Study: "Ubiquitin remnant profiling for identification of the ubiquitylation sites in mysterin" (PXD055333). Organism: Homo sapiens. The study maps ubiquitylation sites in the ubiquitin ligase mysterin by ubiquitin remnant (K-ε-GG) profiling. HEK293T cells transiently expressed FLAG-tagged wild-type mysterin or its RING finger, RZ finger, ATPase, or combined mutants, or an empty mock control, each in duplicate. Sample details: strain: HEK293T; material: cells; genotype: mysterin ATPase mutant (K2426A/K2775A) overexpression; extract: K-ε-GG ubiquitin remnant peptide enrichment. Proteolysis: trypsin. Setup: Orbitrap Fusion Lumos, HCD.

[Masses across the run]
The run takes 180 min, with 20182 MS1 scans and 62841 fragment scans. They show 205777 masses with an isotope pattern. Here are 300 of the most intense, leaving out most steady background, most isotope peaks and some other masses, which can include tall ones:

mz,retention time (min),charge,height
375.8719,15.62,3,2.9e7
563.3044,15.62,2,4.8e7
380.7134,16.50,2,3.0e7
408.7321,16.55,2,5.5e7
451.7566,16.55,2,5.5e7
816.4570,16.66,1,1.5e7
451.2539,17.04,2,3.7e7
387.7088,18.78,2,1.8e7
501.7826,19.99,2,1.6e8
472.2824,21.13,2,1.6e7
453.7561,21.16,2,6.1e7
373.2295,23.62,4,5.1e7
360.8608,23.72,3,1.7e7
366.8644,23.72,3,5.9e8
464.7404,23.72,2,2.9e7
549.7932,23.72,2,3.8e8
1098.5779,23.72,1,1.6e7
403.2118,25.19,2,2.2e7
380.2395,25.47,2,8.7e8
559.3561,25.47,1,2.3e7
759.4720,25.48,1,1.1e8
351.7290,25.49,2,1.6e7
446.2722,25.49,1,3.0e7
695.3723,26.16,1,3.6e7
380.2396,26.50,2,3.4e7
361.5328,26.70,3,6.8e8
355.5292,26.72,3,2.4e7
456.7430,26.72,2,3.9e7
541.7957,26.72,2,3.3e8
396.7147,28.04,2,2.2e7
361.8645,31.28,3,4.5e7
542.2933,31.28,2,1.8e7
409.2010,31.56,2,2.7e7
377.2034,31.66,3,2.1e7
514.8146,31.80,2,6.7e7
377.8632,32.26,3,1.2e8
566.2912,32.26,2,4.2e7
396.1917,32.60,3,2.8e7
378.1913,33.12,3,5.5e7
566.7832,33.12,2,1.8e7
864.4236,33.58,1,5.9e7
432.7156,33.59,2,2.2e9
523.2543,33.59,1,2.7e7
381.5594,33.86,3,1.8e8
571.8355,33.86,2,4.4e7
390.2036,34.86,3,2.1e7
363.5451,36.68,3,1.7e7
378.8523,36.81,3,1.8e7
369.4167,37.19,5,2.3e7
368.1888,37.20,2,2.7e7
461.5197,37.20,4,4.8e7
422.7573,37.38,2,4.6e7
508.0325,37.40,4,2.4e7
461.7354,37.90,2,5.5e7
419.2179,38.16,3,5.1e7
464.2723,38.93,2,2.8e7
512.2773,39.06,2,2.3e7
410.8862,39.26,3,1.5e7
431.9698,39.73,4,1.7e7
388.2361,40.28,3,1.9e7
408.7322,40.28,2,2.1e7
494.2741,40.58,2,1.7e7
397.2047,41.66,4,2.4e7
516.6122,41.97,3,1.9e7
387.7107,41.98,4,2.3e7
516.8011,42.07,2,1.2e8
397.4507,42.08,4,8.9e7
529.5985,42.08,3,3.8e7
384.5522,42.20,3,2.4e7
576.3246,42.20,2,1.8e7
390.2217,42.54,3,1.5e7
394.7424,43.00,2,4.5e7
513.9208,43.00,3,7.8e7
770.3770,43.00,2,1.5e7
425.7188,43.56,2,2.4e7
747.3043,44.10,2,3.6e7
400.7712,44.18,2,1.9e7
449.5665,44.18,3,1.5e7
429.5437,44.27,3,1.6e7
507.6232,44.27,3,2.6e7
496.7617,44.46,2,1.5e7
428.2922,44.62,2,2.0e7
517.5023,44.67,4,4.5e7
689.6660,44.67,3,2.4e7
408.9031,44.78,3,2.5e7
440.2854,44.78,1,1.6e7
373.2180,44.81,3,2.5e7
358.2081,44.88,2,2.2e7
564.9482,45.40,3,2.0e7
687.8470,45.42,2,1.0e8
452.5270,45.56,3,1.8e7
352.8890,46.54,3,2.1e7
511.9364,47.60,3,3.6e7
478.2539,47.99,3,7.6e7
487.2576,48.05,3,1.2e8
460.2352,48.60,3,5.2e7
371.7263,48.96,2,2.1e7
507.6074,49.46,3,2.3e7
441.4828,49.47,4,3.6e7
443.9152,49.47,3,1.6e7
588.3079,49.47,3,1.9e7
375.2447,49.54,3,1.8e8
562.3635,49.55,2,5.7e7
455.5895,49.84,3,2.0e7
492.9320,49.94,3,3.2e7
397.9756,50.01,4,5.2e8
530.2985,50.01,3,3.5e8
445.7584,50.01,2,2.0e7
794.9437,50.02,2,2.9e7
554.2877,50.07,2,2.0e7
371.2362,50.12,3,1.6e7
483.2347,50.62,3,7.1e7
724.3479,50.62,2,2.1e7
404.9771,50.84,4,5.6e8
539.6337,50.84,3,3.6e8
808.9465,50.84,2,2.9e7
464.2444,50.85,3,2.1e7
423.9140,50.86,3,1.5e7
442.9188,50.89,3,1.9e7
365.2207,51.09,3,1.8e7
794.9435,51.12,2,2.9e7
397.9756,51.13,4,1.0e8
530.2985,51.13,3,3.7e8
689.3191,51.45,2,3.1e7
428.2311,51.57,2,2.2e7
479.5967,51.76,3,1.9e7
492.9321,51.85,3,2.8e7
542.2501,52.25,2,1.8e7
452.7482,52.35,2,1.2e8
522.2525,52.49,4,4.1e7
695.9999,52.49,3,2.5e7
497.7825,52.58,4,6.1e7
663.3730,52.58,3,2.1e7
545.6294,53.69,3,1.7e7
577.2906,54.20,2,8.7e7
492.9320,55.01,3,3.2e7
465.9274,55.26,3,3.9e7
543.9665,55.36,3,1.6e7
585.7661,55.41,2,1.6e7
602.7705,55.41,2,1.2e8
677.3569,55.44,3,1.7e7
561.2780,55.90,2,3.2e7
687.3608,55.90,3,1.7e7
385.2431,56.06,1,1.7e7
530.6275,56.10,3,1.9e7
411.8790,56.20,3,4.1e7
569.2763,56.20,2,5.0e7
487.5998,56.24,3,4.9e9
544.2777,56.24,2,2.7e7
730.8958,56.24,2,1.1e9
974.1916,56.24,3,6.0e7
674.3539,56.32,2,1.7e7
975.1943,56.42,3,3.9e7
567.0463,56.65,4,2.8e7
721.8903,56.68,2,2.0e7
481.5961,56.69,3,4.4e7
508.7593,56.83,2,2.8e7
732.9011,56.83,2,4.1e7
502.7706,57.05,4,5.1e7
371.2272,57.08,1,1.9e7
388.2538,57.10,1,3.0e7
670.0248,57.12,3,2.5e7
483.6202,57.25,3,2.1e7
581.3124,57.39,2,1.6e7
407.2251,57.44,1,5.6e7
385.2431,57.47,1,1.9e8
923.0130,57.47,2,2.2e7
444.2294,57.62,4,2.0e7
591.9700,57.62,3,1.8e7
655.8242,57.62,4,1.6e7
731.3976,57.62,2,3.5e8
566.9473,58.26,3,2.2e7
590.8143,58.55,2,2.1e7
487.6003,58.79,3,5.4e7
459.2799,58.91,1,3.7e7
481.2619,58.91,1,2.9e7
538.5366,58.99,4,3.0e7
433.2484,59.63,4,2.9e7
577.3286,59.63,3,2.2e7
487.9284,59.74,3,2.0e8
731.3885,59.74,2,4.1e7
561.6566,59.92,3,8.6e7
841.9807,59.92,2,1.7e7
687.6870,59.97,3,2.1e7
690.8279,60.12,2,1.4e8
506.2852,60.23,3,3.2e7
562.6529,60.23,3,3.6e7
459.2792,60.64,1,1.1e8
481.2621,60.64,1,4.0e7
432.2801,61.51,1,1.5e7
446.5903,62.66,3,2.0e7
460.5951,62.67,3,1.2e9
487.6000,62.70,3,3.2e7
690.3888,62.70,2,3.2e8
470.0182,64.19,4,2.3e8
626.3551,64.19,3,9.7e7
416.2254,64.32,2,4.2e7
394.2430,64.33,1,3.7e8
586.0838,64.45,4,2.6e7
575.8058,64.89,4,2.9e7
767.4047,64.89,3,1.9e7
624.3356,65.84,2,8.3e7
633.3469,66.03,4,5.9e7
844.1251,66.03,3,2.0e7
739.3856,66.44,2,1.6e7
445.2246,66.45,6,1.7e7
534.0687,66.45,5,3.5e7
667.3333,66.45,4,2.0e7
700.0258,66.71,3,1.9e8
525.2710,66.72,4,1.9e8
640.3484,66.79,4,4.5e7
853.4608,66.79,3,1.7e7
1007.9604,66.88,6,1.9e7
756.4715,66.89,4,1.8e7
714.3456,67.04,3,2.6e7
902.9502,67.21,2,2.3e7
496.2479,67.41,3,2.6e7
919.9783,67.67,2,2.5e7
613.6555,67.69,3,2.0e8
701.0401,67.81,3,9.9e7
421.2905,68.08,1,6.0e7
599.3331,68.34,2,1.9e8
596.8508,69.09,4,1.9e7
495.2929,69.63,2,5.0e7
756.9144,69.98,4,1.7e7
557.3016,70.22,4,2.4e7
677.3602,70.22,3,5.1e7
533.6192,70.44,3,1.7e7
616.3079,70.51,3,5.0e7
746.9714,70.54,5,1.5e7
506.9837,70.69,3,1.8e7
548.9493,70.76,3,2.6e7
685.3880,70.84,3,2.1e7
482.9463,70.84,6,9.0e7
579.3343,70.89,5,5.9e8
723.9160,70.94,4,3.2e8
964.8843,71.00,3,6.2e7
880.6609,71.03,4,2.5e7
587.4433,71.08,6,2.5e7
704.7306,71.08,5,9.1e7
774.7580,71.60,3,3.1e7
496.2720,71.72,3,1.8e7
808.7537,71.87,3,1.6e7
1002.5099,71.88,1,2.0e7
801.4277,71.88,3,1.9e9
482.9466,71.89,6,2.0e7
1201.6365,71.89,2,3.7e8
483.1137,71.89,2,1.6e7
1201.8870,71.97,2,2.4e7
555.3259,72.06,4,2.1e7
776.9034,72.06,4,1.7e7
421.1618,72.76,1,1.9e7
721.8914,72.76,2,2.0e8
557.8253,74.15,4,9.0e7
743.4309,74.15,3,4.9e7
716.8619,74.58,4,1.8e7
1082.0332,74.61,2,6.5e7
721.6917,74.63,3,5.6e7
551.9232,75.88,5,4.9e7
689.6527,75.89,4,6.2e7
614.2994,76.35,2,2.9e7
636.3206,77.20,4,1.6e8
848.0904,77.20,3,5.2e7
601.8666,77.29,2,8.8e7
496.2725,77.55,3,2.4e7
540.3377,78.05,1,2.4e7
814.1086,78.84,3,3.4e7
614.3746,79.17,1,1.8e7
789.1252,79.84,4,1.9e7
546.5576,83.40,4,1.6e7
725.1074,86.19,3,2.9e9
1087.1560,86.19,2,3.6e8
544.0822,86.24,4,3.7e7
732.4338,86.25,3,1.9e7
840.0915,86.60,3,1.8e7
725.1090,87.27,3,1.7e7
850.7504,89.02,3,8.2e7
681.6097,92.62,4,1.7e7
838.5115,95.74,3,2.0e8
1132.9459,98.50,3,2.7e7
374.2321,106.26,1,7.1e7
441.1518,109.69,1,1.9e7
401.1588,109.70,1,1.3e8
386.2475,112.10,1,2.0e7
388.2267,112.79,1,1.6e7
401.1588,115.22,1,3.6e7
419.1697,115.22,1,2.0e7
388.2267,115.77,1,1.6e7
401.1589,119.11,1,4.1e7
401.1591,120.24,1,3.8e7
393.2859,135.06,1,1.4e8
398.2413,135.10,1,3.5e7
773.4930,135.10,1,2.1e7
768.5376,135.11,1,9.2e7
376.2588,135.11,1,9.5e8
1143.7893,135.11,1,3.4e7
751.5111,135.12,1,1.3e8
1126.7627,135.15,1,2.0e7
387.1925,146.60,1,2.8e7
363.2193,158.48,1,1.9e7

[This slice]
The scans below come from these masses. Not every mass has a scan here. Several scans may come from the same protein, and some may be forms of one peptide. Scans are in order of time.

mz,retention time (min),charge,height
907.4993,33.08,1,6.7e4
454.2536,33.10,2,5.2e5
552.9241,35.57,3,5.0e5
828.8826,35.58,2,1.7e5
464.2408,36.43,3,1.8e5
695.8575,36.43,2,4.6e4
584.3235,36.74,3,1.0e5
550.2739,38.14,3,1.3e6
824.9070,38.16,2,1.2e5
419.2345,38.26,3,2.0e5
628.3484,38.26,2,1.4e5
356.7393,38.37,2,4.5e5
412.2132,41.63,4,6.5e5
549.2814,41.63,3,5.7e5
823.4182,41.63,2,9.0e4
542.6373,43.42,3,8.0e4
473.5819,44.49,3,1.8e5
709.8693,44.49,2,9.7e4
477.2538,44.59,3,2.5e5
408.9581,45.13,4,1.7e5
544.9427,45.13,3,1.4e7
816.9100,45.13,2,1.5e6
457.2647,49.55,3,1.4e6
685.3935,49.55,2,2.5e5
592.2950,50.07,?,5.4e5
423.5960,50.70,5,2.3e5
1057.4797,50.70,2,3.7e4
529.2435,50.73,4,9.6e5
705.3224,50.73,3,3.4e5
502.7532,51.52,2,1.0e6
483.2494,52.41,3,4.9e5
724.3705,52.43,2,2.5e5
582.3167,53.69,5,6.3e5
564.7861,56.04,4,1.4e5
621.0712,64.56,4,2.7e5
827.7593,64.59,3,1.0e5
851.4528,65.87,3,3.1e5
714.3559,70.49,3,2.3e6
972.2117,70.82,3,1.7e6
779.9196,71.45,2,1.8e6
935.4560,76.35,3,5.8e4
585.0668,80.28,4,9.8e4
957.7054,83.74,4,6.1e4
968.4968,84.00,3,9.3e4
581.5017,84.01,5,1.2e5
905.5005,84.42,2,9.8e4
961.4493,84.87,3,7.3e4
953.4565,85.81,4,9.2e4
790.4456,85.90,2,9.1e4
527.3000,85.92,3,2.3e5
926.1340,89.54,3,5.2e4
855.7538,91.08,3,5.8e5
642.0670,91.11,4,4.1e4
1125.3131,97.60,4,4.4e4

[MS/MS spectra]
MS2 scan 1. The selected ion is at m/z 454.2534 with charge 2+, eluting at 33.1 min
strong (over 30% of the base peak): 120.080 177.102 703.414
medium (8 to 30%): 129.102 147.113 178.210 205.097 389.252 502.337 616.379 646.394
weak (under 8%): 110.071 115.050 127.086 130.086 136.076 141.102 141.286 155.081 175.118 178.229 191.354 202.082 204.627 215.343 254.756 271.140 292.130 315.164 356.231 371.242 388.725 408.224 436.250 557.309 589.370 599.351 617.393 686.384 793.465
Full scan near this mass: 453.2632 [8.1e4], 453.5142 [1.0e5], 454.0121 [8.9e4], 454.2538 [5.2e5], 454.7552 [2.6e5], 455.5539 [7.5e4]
Annotation: 147.113 is y1+; 389.252 is y2+; 502.337 is y3+; 616.379 is y4+; 703.414 is y5+; 205.097 is b2+; 292.130 is b3+; 129.102 is y1-H2O+; 130.086 is y1-NH3+; 371.242 is y2-H2O+; 599.351 is y4-NH3+; 686.384 is y5-NH3+; 177.102 is a2+; 202.082 is internal SN; 315.164 is internal SNL; 356.231 is internal LK[GG]; 557.309 is internal SNLK[GG]; 120.080 is F immonium
Top candidate: GFSNLK[GG]K (confident)

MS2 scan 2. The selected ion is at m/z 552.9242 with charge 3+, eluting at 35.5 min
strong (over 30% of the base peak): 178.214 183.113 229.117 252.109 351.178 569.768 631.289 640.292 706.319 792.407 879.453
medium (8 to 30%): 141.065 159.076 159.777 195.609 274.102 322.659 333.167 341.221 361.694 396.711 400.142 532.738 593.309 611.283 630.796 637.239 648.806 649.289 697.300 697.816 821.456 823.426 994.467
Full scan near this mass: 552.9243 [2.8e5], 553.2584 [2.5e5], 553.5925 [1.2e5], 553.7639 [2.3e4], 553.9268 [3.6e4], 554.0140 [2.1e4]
Annotation: 252.109 is b2+; 351.178 is b3+; 593.309 is b4+; 792.407 is b6+; 396.711 is b6++; 879.453 is b7+; 994.467 is b8+; 569.768 is b10++; 648.806 is b12++; 706.319 is b13++; 229.117 is y2-NH3+; 333.167 is b3-H2O+; 532.738 is b9-NH3++; 611.283 is b11-H2O++; 640.292 is b12-NH3++; 697.300 is b13-H2O++; 141.065 is internal AS-H2O; 159.076 is internal AS; 274.102 is internal ASD
Top candidate: HNVK[GG]QASDSGTGDQV (confident)

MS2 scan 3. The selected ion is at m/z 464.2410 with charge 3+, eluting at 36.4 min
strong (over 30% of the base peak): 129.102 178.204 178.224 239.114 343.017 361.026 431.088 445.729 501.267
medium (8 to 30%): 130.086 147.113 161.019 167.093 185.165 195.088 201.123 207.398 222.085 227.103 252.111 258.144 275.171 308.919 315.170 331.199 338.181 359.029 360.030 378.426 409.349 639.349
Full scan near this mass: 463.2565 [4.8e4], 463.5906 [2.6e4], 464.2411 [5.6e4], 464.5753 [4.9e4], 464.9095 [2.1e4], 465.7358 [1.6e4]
Annotation: 147.113 is y1+; 275.171 is y2+; 501.267 is y4+; 239.114 is b2+; 639.349 is b6+; 445.729 is b8++; 129.102 is y1-H2O+; 130.086 is y1-NH3+; 258.144 is y2-NH3+; 338.181 is internal HLS
Top candidate: THLSLSHNPEQK (fairly confident)

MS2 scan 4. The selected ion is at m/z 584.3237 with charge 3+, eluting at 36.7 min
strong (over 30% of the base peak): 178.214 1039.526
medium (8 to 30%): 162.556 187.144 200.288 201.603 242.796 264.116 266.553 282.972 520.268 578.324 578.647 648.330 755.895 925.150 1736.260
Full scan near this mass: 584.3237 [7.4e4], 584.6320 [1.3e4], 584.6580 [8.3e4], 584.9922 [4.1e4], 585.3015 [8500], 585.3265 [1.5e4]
Annotation: 1039.526 is y8+; 520.268 is y8++; 648.330 is y11++; 578.324 is precursor-H2O+++; 578.647 is precursor-NH3+++
Top candidate: KITIGQAPTEK[GG]GHTR (tentative)

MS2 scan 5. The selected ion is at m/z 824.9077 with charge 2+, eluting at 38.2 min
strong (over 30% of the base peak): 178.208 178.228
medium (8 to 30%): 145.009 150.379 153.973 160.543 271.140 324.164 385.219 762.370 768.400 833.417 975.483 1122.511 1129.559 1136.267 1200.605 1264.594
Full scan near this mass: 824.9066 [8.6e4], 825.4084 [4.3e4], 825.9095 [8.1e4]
Annotation: 762.370 is y7+; 833.417 is y8+; 975.483 is y10+; 1122.511 is y11+; 1264.594 is y13+; 385.219 is b3+; 1129.559 is y12-CH4SO+
Top candidate: AK[GG]AAAM[Oxidation]AAAAAETSQR (fairly confident)

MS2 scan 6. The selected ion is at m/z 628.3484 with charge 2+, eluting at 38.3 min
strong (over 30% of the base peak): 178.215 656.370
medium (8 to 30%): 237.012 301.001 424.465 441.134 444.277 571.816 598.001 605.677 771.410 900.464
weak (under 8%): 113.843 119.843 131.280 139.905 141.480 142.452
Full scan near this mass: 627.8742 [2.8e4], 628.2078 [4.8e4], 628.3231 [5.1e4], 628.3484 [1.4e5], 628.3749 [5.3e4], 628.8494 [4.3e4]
Annotation: 444.277 is y4+; 771.410 is y7+; 900.464 is y8+; 571.816 is y9++
Top candidate: LK[GG]ETPEPVTK (fairly confident)

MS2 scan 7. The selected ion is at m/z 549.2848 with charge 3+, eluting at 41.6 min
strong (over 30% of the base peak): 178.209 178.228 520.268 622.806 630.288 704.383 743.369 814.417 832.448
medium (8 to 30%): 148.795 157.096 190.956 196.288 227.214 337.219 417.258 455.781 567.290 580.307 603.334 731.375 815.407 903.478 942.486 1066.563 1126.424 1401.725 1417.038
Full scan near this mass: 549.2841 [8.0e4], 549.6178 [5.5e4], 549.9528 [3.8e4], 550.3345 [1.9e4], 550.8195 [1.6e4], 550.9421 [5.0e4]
Annotation: 417.258 is y2+; 603.334 is y3+; 704.383 is y4+; 832.448 is y5+; 903.478 is y6+; 630.288 is b5+; 743.369 is b6+; 814.417 is b7+; 815.407 is y5-NH3+
Top candidate: TRNEELAQTWK[GG]R (confident)

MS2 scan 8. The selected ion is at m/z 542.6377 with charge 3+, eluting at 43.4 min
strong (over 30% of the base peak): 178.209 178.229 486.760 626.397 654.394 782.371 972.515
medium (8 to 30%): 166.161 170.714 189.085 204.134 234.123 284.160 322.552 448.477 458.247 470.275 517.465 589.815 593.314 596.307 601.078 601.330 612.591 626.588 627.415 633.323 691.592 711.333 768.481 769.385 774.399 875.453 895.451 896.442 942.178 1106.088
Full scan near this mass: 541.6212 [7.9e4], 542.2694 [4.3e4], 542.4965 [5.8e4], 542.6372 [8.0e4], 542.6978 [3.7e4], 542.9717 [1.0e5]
Annotation: 204.134 is y2+; 633.323 is y6+; 875.453 is y7+; 972.515 is y8+; 486.760 is y8++; 470.275 is b4+; 654.394 is b6+; 626.397 is a6+; 769.385 is internal PK[GG]QSVD
Top candidate: RLAEALPK[GG]QSVDGK (fairly confident)

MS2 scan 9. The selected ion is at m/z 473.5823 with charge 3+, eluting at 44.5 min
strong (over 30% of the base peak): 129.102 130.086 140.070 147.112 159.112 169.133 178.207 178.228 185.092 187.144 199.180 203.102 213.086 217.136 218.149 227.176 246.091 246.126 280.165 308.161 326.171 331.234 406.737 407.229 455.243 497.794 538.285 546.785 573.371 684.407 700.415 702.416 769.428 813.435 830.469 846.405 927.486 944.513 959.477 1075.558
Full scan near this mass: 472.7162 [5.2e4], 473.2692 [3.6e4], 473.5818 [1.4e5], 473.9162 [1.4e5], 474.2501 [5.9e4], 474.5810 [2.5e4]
Annotation: 147.112 is y1+; 218.149 is y2+; 331.234 is y3+; 573.371 is y4+; 702.416 is y5+; 830.469 is y6+; 944.513 is y7+; 1075.558 is y8+; 538.285 is y8++; 129.102 is y1-H2O+; 130.086 is y1-NH3+; 684.407 is y5-H2O+; 813.435 is y6-NH3+; 406.737 is y6-H2O++; 407.229 is y6-NH3++; 927.486 is y7-NH3+; 213.086 is b2-H2O+; 326.171 is b3-H2O+; 203.102 is a2+; 246.091 is internal MN
Top candidate: ETIMNQEK[GG]LAK (confident)

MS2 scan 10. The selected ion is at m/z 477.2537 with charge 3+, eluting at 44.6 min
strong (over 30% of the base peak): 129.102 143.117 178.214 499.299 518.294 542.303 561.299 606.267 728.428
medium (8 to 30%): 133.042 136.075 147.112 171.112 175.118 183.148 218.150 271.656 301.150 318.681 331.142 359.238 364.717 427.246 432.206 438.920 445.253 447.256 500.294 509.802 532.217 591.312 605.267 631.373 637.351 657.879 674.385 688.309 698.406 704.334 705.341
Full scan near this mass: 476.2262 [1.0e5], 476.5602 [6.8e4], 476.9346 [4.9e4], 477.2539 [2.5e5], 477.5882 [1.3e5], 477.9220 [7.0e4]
Annotation: 147.112 is y1+; 218.150 is y2+; 447.256 is y5+; 518.294 is y6+; 631.373 is y7+; 728.428 is y8+; 364.717 is y8++; 171.112 is b2+; 331.142 is b3+; 129.102 is y1-H2O+; 143.117 is a2+; 301.150 is internal ASAA; 532.217 is internal C[Carbamidomethyl]EK[GG]; 133.042 is C(cam) immonium
Top candidate: GLC[Carbamidomethyl]EK[GG]PLASAAAK (confident)

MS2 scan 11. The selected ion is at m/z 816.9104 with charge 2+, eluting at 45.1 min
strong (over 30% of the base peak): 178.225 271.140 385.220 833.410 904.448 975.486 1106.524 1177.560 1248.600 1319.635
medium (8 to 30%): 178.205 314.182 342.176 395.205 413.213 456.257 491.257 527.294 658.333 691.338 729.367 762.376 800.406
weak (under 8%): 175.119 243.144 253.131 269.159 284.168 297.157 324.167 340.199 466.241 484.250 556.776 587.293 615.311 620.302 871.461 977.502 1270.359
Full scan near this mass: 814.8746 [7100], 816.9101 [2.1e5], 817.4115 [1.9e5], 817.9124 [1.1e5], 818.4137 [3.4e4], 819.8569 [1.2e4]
Relative to scan 5, this peptide measures about 15.99 Da lighter. The peaks in common include scan 5's b3+, y7+, y8+ and y10+. Moved by the same mass: scan 5's y11+ to 1106.524, y13+ to 1248.600.
Annotation: 175.119 is y1+; 491.257 is y4+; 620.302 is y5+; 691.338 is y6+; 762.376 is y7+; 833.410 is y8+; 904.448 is y9+; 975.486 is y10+; 1106.524 is y11+; 1177.560 is y12+; 1248.600 is y13+; 1319.635 is y14+; 314.182 is b2+; 385.220 is b3+; 456.257 is b4+; 527.294 is b5+; 658.333 is b6+; 729.367 is b7+; 800.406 is b8+; 297.157 is b2-NH3+
Top candidate: AK[GG]AAAMAAAAAETSQR (confident)

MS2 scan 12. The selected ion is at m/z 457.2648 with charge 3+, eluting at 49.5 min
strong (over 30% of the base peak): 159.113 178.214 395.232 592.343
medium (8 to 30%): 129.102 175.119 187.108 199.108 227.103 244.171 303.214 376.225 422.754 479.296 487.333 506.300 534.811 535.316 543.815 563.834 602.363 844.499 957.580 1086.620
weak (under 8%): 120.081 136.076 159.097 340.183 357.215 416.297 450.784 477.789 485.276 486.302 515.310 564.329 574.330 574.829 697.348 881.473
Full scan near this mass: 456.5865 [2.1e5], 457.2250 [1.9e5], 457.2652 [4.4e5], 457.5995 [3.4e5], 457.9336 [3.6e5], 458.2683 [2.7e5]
Annotation: 175.119 is y1+; 303.214 is y2+; 416.297 is y3+; 487.333 is y4+; 244.171 is y4++; 602.363 is y5+; 844.499 is y6+; 422.754 is y6++; 957.580 is y7+; 479.296 is y7++; 1086.620 is y8+; 543.815 is y8++; 592.343 is y9++; 395.232 is y9+++; 187.108 is b2+; 534.811 is y8-H2O++; 159.113 is a2+; 199.108 is internal PE-CO; 227.103 is internal PE; 340.183 is internal PEL; 697.348 is internal PELK[GG]D
Top candidate: SVPELK[GG]DALKR (confident)

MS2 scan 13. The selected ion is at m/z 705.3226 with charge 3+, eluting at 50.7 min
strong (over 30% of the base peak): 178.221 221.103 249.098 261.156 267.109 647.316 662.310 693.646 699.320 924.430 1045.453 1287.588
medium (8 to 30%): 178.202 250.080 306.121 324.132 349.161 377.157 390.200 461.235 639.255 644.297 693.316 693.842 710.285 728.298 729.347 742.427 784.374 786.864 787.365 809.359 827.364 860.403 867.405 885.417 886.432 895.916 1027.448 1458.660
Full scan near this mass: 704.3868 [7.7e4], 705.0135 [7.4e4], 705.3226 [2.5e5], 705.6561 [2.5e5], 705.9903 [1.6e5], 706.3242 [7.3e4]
Annotation: 261.156 is y3+; 390.200 is y4+; 461.235 is y5+; 647.316 is y6+; 784.374 is y7+; 885.417 is y8+; 1045.453 is y9+; 1287.588 is y10+; 644.297 is y10++; 693.842 is y11++; 729.347 is y12++; 786.864 is y13++; 860.403 is y14++; 895.916 is y15++; 924.430 is y16++; 662.310 is y17+++; 267.109 is b2+; 324.132 is b3+; 728.298 is b7+; 827.364 is b8+; 867.405 is y8-H2O+; 1027.448 is y9-H2O+; 249.098 is b2-H2O+; 306.121 is b3-H2O+; 377.157 is b4-H2O+; 639.255 is b6-H2O+; 710.285 is b7-H2O+; 809.359 is b8-H2O+; 699.320 is precursor-H2O+++; 787.365 is y13++ 13C
Top candidate: EHGAFDAVK[GG]C[Carbamidomethyl]THWAEGGK (confident)

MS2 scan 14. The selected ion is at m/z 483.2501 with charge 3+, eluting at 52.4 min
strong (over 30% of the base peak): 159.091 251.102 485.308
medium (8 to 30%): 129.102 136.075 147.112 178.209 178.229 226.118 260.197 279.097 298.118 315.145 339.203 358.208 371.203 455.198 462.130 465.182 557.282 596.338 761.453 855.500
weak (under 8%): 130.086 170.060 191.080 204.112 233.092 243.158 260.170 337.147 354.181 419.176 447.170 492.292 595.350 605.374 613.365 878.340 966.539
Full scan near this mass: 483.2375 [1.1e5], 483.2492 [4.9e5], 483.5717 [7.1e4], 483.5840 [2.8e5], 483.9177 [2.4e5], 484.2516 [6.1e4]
Annotation: 147.112 is y1+; 260.197 is y2+; 485.308 is y4+; 243.158 is y4++; 613.365 is y5+; 855.500 is y6+; 492.292 is y7++; 279.097 is b2+; 465.182 is b3+; 129.102 is y1-H2O+; 130.086 is y1-NH3+; 596.338 is y5-NH3+; 966.539 is y7-NH3+; 447.170 is b3-H2O+; 251.102 is a2+; 226.118 is internal QP; 315.145 is internal WQ; 339.203 is internal PQL; 371.203 is internal QK[GG]; 557.282 is internal WQK[GG]; 136.075 is Y immonium; 159.091 is W immonium
Top candidate: DYWQK[GG]QPQLK (confident)

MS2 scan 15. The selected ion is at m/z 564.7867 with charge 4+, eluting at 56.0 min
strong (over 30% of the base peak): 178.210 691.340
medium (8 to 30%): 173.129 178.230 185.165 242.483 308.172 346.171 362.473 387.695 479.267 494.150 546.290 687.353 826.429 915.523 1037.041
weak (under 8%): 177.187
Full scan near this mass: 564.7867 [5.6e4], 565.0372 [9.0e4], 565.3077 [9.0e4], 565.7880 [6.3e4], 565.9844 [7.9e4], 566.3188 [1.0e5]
Annotation: 479.267 is y4+; 691.340 is y6+; 346.171 is y6++; 308.172 is b3+; 687.353 is b7+
Top candidate: IGHPAPNFK[GG]ATAVM[Oxidation]PDGQFK (tentative)

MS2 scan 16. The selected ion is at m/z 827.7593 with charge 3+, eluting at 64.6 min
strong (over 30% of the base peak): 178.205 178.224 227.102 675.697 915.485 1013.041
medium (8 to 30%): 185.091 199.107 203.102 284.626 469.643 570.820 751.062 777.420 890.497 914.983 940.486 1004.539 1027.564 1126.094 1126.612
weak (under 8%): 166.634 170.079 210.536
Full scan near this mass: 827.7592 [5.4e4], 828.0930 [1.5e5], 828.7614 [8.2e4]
Annotation: 777.420 is y6+; 890.497 is y7+; 1027.564 is y8+; 570.820 is y9++; 914.983 is y14++; 1013.041 is y16++; 1126.094 is y18++; 751.062 is y18+++; 1004.539 is y16-NH3++; 203.102 is a2+; 915.485 is y14++ 13C
Top candidate: ETPEPVTK[GG]TEDIHLFQQQVK (fairly confident)

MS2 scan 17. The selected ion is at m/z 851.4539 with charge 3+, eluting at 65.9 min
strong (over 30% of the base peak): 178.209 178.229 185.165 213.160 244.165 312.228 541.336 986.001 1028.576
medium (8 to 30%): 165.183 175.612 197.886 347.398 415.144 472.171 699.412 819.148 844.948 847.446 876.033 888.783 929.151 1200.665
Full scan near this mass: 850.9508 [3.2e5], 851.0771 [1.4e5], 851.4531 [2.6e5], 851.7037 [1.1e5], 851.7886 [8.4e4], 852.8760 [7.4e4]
Annotation: 244.165 is y2+; 541.336 is y5+; 699.412 is y7+; 1028.576 is y9+; 1200.665 is y11+; 844.948 is y15++; 986.001 is y18++; 213.160 is b2+; 312.228 is b3+; 185.165 is a2+
Top candidate: VIVVGNPANTNC[Carbamidomethyl]LTASK[GG]SAPSIPK (fairly confident)

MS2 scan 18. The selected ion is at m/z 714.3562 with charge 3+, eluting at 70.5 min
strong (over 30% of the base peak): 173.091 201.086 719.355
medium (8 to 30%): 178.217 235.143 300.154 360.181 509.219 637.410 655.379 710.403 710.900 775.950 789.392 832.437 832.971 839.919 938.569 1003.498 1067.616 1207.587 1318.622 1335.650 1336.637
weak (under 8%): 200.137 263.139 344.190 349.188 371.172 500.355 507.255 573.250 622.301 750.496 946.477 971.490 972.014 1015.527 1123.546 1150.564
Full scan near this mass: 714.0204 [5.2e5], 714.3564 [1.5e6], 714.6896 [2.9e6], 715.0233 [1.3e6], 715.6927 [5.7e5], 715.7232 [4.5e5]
Annotation: 349.188 is y3+; 509.219 is y4+; 622.301 is y5+; 719.355 is y6+; 360.181 is y6++; 832.437 is y7+; 946.477 is y8+; 1003.498 is y9+; 1150.564 is y10+; 1207.587 is y11+; 1335.650 is y12+; 789.392 is y13++; 839.919 is y14++; 201.086 is b2+; 300.154 is b3+; 200.137 is y2-H2O+; 1318.622 is y12-NH3+; 173.091 is a2+; 235.143 is internal VY-CO; 263.139 is internal VY; 344.190 is internal TK[GG]; 371.172 is internal PIC[Carbamidomethyl]; 507.255 is internal YTK[GG]; 573.250 is internal PIC[Carbamidomethyl]MA
Top candidate: AEVYTK[GG]QGFGNLPIC[Carbamidomethyl]MAK (confident)

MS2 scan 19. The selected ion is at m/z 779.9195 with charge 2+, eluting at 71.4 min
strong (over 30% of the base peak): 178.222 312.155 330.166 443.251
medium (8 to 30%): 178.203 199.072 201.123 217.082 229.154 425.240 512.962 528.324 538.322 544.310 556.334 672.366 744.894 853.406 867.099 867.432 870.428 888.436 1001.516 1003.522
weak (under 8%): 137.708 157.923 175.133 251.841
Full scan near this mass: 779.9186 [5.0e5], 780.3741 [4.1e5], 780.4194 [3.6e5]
Annotation: 229.154 is y2+; 217.082 is b2+; 330.166 is b3+; 443.251 is b4+; 556.334 is b5+; 199.072 is b2-H2O+; 312.155 is b3-H2O+; 425.240 is b4-H2O+; 538.322 is b5-H2O+; 544.310 is internal K[GG]TSL
Top candidate: ESLLLSEQK[GG]TSLP (fairly confident)

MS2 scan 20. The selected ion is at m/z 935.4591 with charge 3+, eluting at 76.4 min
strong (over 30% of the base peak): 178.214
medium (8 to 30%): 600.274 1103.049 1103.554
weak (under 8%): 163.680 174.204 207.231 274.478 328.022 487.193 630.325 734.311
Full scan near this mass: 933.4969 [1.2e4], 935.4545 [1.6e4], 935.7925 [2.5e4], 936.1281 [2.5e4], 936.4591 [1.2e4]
Annotation: 1103.049 is y18++; 487.193 is b5+; 600.274 is b6+; 1103.554 is y18++ 13C
Top candidate: [Gln->pyro-Glu]-QGFGNLPIC[Carbamidomethyl]MAK[GG]THLSLSHNPEQK (tentative) / [Gln->pyro-Glu]-QGFGNLPIC[Carbamidomethyl]MAKTHLSLSHNPEQK[GG] (doubtful)
The peaks do not settle the modification site.

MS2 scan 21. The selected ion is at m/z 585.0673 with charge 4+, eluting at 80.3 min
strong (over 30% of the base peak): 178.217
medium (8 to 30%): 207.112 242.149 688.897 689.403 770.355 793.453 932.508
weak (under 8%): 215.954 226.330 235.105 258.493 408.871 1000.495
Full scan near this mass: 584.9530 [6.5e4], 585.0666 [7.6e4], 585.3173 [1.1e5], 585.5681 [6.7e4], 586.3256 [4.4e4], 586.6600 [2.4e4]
Annotation: 793.453 is y7+; 688.897 is y11++; 235.105 is b2+; 207.112 is a2+; 689.403 is y11++ 13C
Top candidate: AYIQENLELVEK[GG]GFSNLKK (tentative) / AYIQENLELVEKGFSNLK[GG]K (doubtful)
The peaks do not settle the modification site.

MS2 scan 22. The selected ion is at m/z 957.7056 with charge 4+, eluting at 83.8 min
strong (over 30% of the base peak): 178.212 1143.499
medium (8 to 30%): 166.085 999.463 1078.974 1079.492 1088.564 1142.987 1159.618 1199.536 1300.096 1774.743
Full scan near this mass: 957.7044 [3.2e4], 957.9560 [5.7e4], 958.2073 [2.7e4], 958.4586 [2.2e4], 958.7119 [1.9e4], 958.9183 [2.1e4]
Annotation: 1088.564 is y9+; 1159.618 is y10+; 1142.987 is y19++; 1199.536 is y20++
Top candidate: VM[Oxidation]ETK[GG]PDKAVSIIEC[Carbamidomethyl]DMNVDFDAPLGYKEPER isolated at M+1 (doubtful) / VM[Oxidation]ETKPDK[GG]AVSIIEC[Carbamidomethyl]DMNVDFDAPLGYKEPER isolated at M+1 (doubtful)
The peaks do not settle the modification site.

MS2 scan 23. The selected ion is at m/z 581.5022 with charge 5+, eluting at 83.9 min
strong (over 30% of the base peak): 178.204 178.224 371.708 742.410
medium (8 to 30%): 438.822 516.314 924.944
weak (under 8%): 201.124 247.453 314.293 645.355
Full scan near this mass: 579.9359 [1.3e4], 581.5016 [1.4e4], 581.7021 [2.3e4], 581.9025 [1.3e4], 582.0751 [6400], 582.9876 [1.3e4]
Annotation: 516.314 is y4+; 645.355 is y5+; 742.410 is y6+; 371.708 is y6++; 924.944 is b14++
Top candidate: K[GG]QDEWIKFDDDKVSIVTPEDILR (doubtful) / KQDEWIK[GG]FDDDKVSIVTPEDILR (doubtful) / KQDEWIKFDDDK[GG]VSIVTPEDILR (doubtful)
The peaks do not settle the modification site.

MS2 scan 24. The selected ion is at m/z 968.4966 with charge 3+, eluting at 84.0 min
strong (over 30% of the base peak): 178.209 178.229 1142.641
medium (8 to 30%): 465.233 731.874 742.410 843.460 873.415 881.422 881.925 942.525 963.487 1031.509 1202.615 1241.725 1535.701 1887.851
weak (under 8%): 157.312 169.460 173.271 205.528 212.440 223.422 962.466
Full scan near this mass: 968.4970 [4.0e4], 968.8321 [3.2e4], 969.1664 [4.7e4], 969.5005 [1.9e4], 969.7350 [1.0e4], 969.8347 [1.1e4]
Annotation: 742.410 is y6+; 843.460 is y7+; 942.525 is y8+; 1142.641 is y10+; 1241.725 is y11+; 881.422 is b13++; 881.925 is b13++ 13C
Top candidate: K[GG]QDEWIKFDDDKVSIVTPEDILR (doubtful) / KQDEWIKFDDDK[GG]VSIVTPEDILR (doubtful) / KQDEWIK[GG]FDDDKVSIVTPEDILR (doubtful)
The peaks do not settle the modification site.

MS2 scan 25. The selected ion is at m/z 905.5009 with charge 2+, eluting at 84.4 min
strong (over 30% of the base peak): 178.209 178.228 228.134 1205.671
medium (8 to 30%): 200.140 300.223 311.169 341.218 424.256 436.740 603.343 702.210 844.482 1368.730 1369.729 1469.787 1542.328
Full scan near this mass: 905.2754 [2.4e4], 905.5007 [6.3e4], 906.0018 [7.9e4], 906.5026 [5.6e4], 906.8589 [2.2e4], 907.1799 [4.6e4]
Annotation: 1205.671 is y9+; 603.343 is y9++; 1368.730 is y10+; 1469.787 is y11+; 228.134 is b2+; 341.218 is b3+; 424.256 is b4-H2O+; 200.140 is a2+
Top candidate: LNITYPMLFK[GG]LTNK (leaning) / LNITYPMLFKLTNK[GG] (doubtful)
The peaks do not settle the modification site.

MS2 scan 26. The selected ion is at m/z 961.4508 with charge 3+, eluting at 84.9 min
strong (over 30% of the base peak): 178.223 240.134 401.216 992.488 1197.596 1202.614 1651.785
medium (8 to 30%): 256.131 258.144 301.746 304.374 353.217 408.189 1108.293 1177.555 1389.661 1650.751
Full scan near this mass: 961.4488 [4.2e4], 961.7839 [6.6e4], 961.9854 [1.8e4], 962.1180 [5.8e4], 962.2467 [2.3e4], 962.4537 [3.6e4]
Annotation: 401.216 is y3+; 992.488 is y7+; 1202.614 is y9+; 1650.751 is y13+; 258.144 is b3+; 240.134 is b3-H2O+; 353.217 is b4-H2O+
Top candidate: AVSIIEC[Carbamidomethyl]DMNVDFDAPLGYK[GG]EPER (tentative)

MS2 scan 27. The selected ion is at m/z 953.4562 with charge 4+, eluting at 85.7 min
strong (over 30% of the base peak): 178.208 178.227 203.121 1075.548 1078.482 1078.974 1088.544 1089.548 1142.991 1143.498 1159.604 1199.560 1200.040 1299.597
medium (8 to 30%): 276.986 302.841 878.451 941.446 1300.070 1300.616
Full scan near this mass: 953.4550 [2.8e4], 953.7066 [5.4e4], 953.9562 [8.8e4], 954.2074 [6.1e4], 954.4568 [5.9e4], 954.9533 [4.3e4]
Annotation: 878.451 is y7+; 1159.604 is y10+; 1078.482 is y18++; 1142.991 is y19++; 1199.560 is y20++; 1299.597 is y22++; 203.121 is a2+; 1078.974 is y18++ 13C; 1143.498 is y19++ 13C
Top candidate: VMETK[GG]PDKAVSIIEC[Carbamidomethyl]DMNVDFDAPLGYKEPER (doubtful) / VMETKPDK[GG]AVSIIEC[Carbamidomethyl]DMNVDFDAPLGYKEPER (doubtful)
The peaks do not settle the modification site.

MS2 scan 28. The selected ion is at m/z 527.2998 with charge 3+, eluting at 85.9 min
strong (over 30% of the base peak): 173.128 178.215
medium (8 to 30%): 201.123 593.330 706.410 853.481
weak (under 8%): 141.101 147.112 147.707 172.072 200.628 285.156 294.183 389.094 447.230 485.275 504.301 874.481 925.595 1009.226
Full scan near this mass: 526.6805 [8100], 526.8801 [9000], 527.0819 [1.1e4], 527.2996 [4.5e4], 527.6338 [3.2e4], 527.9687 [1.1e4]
Annotation: 147.112 is y1+; 294.183 is y2+; 593.330 is y5+; 706.410 is y6+; 853.481 is y7+; 201.123 is b2+; 485.275 is b5+; 874.481 is b7+; 173.128 is a2+; 172.072 is internal GN; 285.156 is internal LGN
Top candidate: SLGNIK[GG]FIGELFK (fairly confident) / SIGNIK[GG]FIGELFK (doubtful)
Mass alone cannot separate the I and L versions.

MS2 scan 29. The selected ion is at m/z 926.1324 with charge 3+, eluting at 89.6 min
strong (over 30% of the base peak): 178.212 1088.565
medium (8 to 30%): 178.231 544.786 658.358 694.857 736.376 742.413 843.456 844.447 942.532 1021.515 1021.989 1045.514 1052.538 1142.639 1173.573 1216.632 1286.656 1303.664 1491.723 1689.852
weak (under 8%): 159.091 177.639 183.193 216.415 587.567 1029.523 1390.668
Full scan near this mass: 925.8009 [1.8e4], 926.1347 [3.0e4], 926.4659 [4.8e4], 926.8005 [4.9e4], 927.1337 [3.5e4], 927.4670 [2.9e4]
Annotation: 742.413 is y6+; 843.456 is y7+; 942.532 is y8+; 1142.639 is y10+; 1052.538 is y17++; 159.091 is W immonium
Top candidate: QDEWIKFDDDK[GG]VSIVTPEDILR isolated at M+1 (doubtful) / QDEWIK[GG]FDDDKVSIVTPEDILR isolated at M+1 (doubtful)
The peaks do not settle the modification site.

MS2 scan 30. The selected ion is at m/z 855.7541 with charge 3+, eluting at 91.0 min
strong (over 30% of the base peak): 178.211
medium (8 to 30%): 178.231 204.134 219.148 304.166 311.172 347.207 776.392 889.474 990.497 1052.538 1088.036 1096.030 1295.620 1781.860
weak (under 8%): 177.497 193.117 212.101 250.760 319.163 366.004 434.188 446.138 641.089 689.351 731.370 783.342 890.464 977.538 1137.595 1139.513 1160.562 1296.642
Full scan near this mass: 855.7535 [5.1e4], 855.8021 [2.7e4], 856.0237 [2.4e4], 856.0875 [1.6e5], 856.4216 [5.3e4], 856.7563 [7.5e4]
Annotation: 204.134 is y2+; 319.163 is y3+; 689.351 is y5+; 776.392 is y6+; 889.474 is y7+; 1052.538 is y8+; 1295.620 is y10+; 990.497 is y16++; 1096.030 is y18++; 304.166 is b3+; 219.148 is a2+; 212.101 is internal PN; 311.172 is internal PNV
Top candidate: VFGAPNVVEDEIDQYLSK[GG]QDGK (fairly confident)

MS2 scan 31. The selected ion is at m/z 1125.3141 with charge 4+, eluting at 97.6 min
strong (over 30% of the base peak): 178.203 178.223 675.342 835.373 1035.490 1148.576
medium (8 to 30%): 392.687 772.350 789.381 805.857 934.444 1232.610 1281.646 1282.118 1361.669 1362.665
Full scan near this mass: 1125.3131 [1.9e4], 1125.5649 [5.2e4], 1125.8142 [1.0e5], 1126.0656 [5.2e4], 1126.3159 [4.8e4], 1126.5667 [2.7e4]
Annotation: 675.342 is y6+; 835.373 is y7+; 934.444 is y8+; 1035.490 is y9+; 1148.576 is y10+; 789.381 is b8+
Top candidate: IMGESSLAPGTLPKPSVK[GG]FEQSDLEAFYNVITVC[Carbamidomethyl]GTNEVR (doubtful) / IMGESSLAPGTLPK[GG]PSVKFEQSDLEAFYNVITVC[Carbamidomethyl]GTNEVR (doubtful)
The peaks do not settle the modification site.

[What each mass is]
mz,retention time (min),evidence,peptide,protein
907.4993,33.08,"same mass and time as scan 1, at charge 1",GFSNLK[GG]K,MTHFD1
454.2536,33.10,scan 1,GFSNLK[GG]K,MTHFD1
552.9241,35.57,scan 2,HNVK[GG]QASDSGTGDQV,C3orf38
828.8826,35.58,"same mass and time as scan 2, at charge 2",HNVK[GG]QASDSGTGDQV,C3orf38
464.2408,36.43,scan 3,THLSLSHNPEQK,MTHFD1
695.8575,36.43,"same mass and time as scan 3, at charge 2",THLSLSHNPEQK,MTHFD1
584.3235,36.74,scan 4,KITIGQAPTEK[GG]GHTR (uncertain),"MTHFD1, if the peptide is right"
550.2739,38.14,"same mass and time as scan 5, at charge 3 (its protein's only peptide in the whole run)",AK[GG]AAAM[Oxidation]AAAAAETSQR,NDFIP2 (rests on one peptide)
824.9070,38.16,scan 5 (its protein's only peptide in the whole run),AK[GG]AAAM[Oxidation]AAAAAETSQR,NDFIP2 (rests on one peptide)
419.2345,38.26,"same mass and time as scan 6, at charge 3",LK[GG]ETPEPVTK,C3orf38
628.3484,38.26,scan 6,LK[GG]ETPEPVTK,C3orf38
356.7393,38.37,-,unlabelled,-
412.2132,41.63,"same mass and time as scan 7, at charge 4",TRNEELAQTWK[GG]R,NPLOC4
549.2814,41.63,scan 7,TRNEELAQTWK[GG]R,NPLOC4
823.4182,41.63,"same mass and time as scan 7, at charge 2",TRNEELAQTWK[GG]R,NPLOC4
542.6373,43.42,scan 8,RLAEALPK[GG]QSVDGK,BTF3
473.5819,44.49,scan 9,ETIMNQEK[GG]LAK,BTF3
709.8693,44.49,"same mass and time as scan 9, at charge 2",ETIMNQEK[GG]LAK,BTF3
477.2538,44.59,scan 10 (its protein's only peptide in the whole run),GLC[Carbamidomethyl]EK[GG]PLASAAAK,TNPO3 (rests on one peptide)
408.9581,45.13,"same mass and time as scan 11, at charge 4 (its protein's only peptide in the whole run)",AK[GG]AAAMAAAAAETSQR,NDFIP2 (rests on one peptide)
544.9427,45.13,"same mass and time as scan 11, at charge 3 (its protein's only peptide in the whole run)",AK[GG]AAAMAAAAAETSQR,NDFIP2 (rests on one peptide)
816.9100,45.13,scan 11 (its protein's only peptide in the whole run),AK[GG]AAAMAAAAAETSQR,NDFIP2 (rests on one peptide)
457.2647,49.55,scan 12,SVPELK[GG]DALKR,USP14
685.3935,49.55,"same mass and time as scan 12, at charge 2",SVPELK[GG]DALKR,USP14
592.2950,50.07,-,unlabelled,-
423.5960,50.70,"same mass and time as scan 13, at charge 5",EHGAFDAVK[GG]C[Carbamidomethyl]THWAEGGK,MTHFD1
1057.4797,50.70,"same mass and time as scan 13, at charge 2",EHGAFDAVK[GG]C[Carbamidomethyl]THWAEGGK,MTHFD1
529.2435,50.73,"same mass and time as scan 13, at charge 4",EHGAFDAVK[GG]C[Carbamidomethyl]THWAEGGK,MTHFD1
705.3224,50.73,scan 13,EHGAFDAVK[GG]C[Carbamidomethyl]THWAEGGK,MTHFD1
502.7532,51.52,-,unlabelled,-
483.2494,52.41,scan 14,DYWQK[GG]QPQLK,C3orf38
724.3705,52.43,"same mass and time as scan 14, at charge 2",DYWQK[GG]QPQLK,C3orf38
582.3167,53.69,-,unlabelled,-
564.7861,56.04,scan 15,IGHPAPNFK[GG]ATAVM[Oxidation]PDGQFK (uncertain),"PRDX1, if the peptide is right"
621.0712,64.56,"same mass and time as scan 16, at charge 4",ETPEPVTK[GG]TEDIHLFQQQVK,C3orf38
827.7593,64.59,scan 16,ETPEPVTK[GG]TEDIHLFQQQVK,C3orf38
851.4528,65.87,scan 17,VIVVGNPANTNC[Carbamidomethyl]LTASK[GG]SAPSIPK,MDH1
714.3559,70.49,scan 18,AEVYTK[GG]QGFGNLPIC[Carbamidomethyl]MAK,MTHFD1
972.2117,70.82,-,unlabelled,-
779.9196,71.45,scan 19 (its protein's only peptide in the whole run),ESLLLSEQK[GG]TSLP,CD320 (rests on one peptide)
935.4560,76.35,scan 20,[Gln->pyro-Glu]-QGFGNLPIC[Carbamidomethyl]MAK[GG]THLSLSHNPEQK (uncertain),"MTHFD1, if the peptide is right"
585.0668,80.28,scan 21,AYIQENLELVEK[GG]GFSNLKK (only a guess),"MTHFD1, if the peptide is right"
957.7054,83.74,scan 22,VM[Oxidation]ETK[GG]PDKAVSIIEC[Carbamidomethyl]DMNVDFDAPLGYKEPER isolated at M+1 (only a guess),"UFD1, if the peptide is right"
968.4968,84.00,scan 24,K[GG]QDEWIKFDDDKVSIVTPEDILR (only a guess),"USP14, if the peptide is right"
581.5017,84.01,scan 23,K[GG]QDEWIKFDDDKVSIVTPEDILR (only a guess),"USP14, if the peptide is right"
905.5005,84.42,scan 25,LNITYPMLFK[GG]LTNK (site uncertain),UFD1
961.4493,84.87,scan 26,AVSIIEC[Carbamidomethyl]DMNVDFDAPLGYK[GG]EPER (uncertain),"UFD1, if the peptide is right"
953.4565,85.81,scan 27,VMETK[GG]PDKAVSIIEC[Carbamidomethyl]DMNVDFDAPLGYKEPER (only a guess),"UFD1, if the peptide is right"
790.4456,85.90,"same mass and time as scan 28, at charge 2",SLGNIK[GG]FIGELFK,EIF4G1 (or a close relative)
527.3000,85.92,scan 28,SLGNIK[GG]FIGELFK,EIF4G1 (or a close relative)
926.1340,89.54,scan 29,QDEWIKFDDDK[GG]VSIVTPEDILR isolated at M+1 (only a guess),"USP14, if the peptide is right"
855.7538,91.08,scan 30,VFGAPNVVEDEIDQYLSK[GG]QDGK,NPLOC4
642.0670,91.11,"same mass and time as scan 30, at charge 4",VFGAPNVVEDEIDQYLSK[GG]QDGK,NPLOC4
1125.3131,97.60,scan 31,IMGESSLAPGTLPKPSVK[GG]FEQSDLEAFYNVITVC[Carbamidomethyl]GTNEVR (only a guess),"C3orf38, if the peptide is right"

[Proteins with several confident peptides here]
- Scans 1, 3, 13 and 18: 4 peptides of C-1-tetrahydrofolate synthase, cytoplasmic (MTHFD1, P11586). These scans cover residues 734-740, 776-793 and 849-878 of its 935 residues. Scans 4, 20 and 21 may belong here too.
- Scans 2, 6, 14 and 16: 4 peptides of Uncharacterized protein C3orf38 (C3orf38, Q5JPI3). These scans cover residues 97-128 and 315-329 of its 329 residues. Scan 31 may belong here too.
- Scans 7 and 30: 2 peptides of Nuclear protein localization protein 4 homolog (NPLOC4, Q8TAT6). These scans cover residues 99-120 and 534-545 of its 608 residues.
- Scans 8 and 9: 2 peptides of Transcription factor BTF3 (BTF3, P20290). These scans cover residues 47-57 and 164-177 of its 206 residues.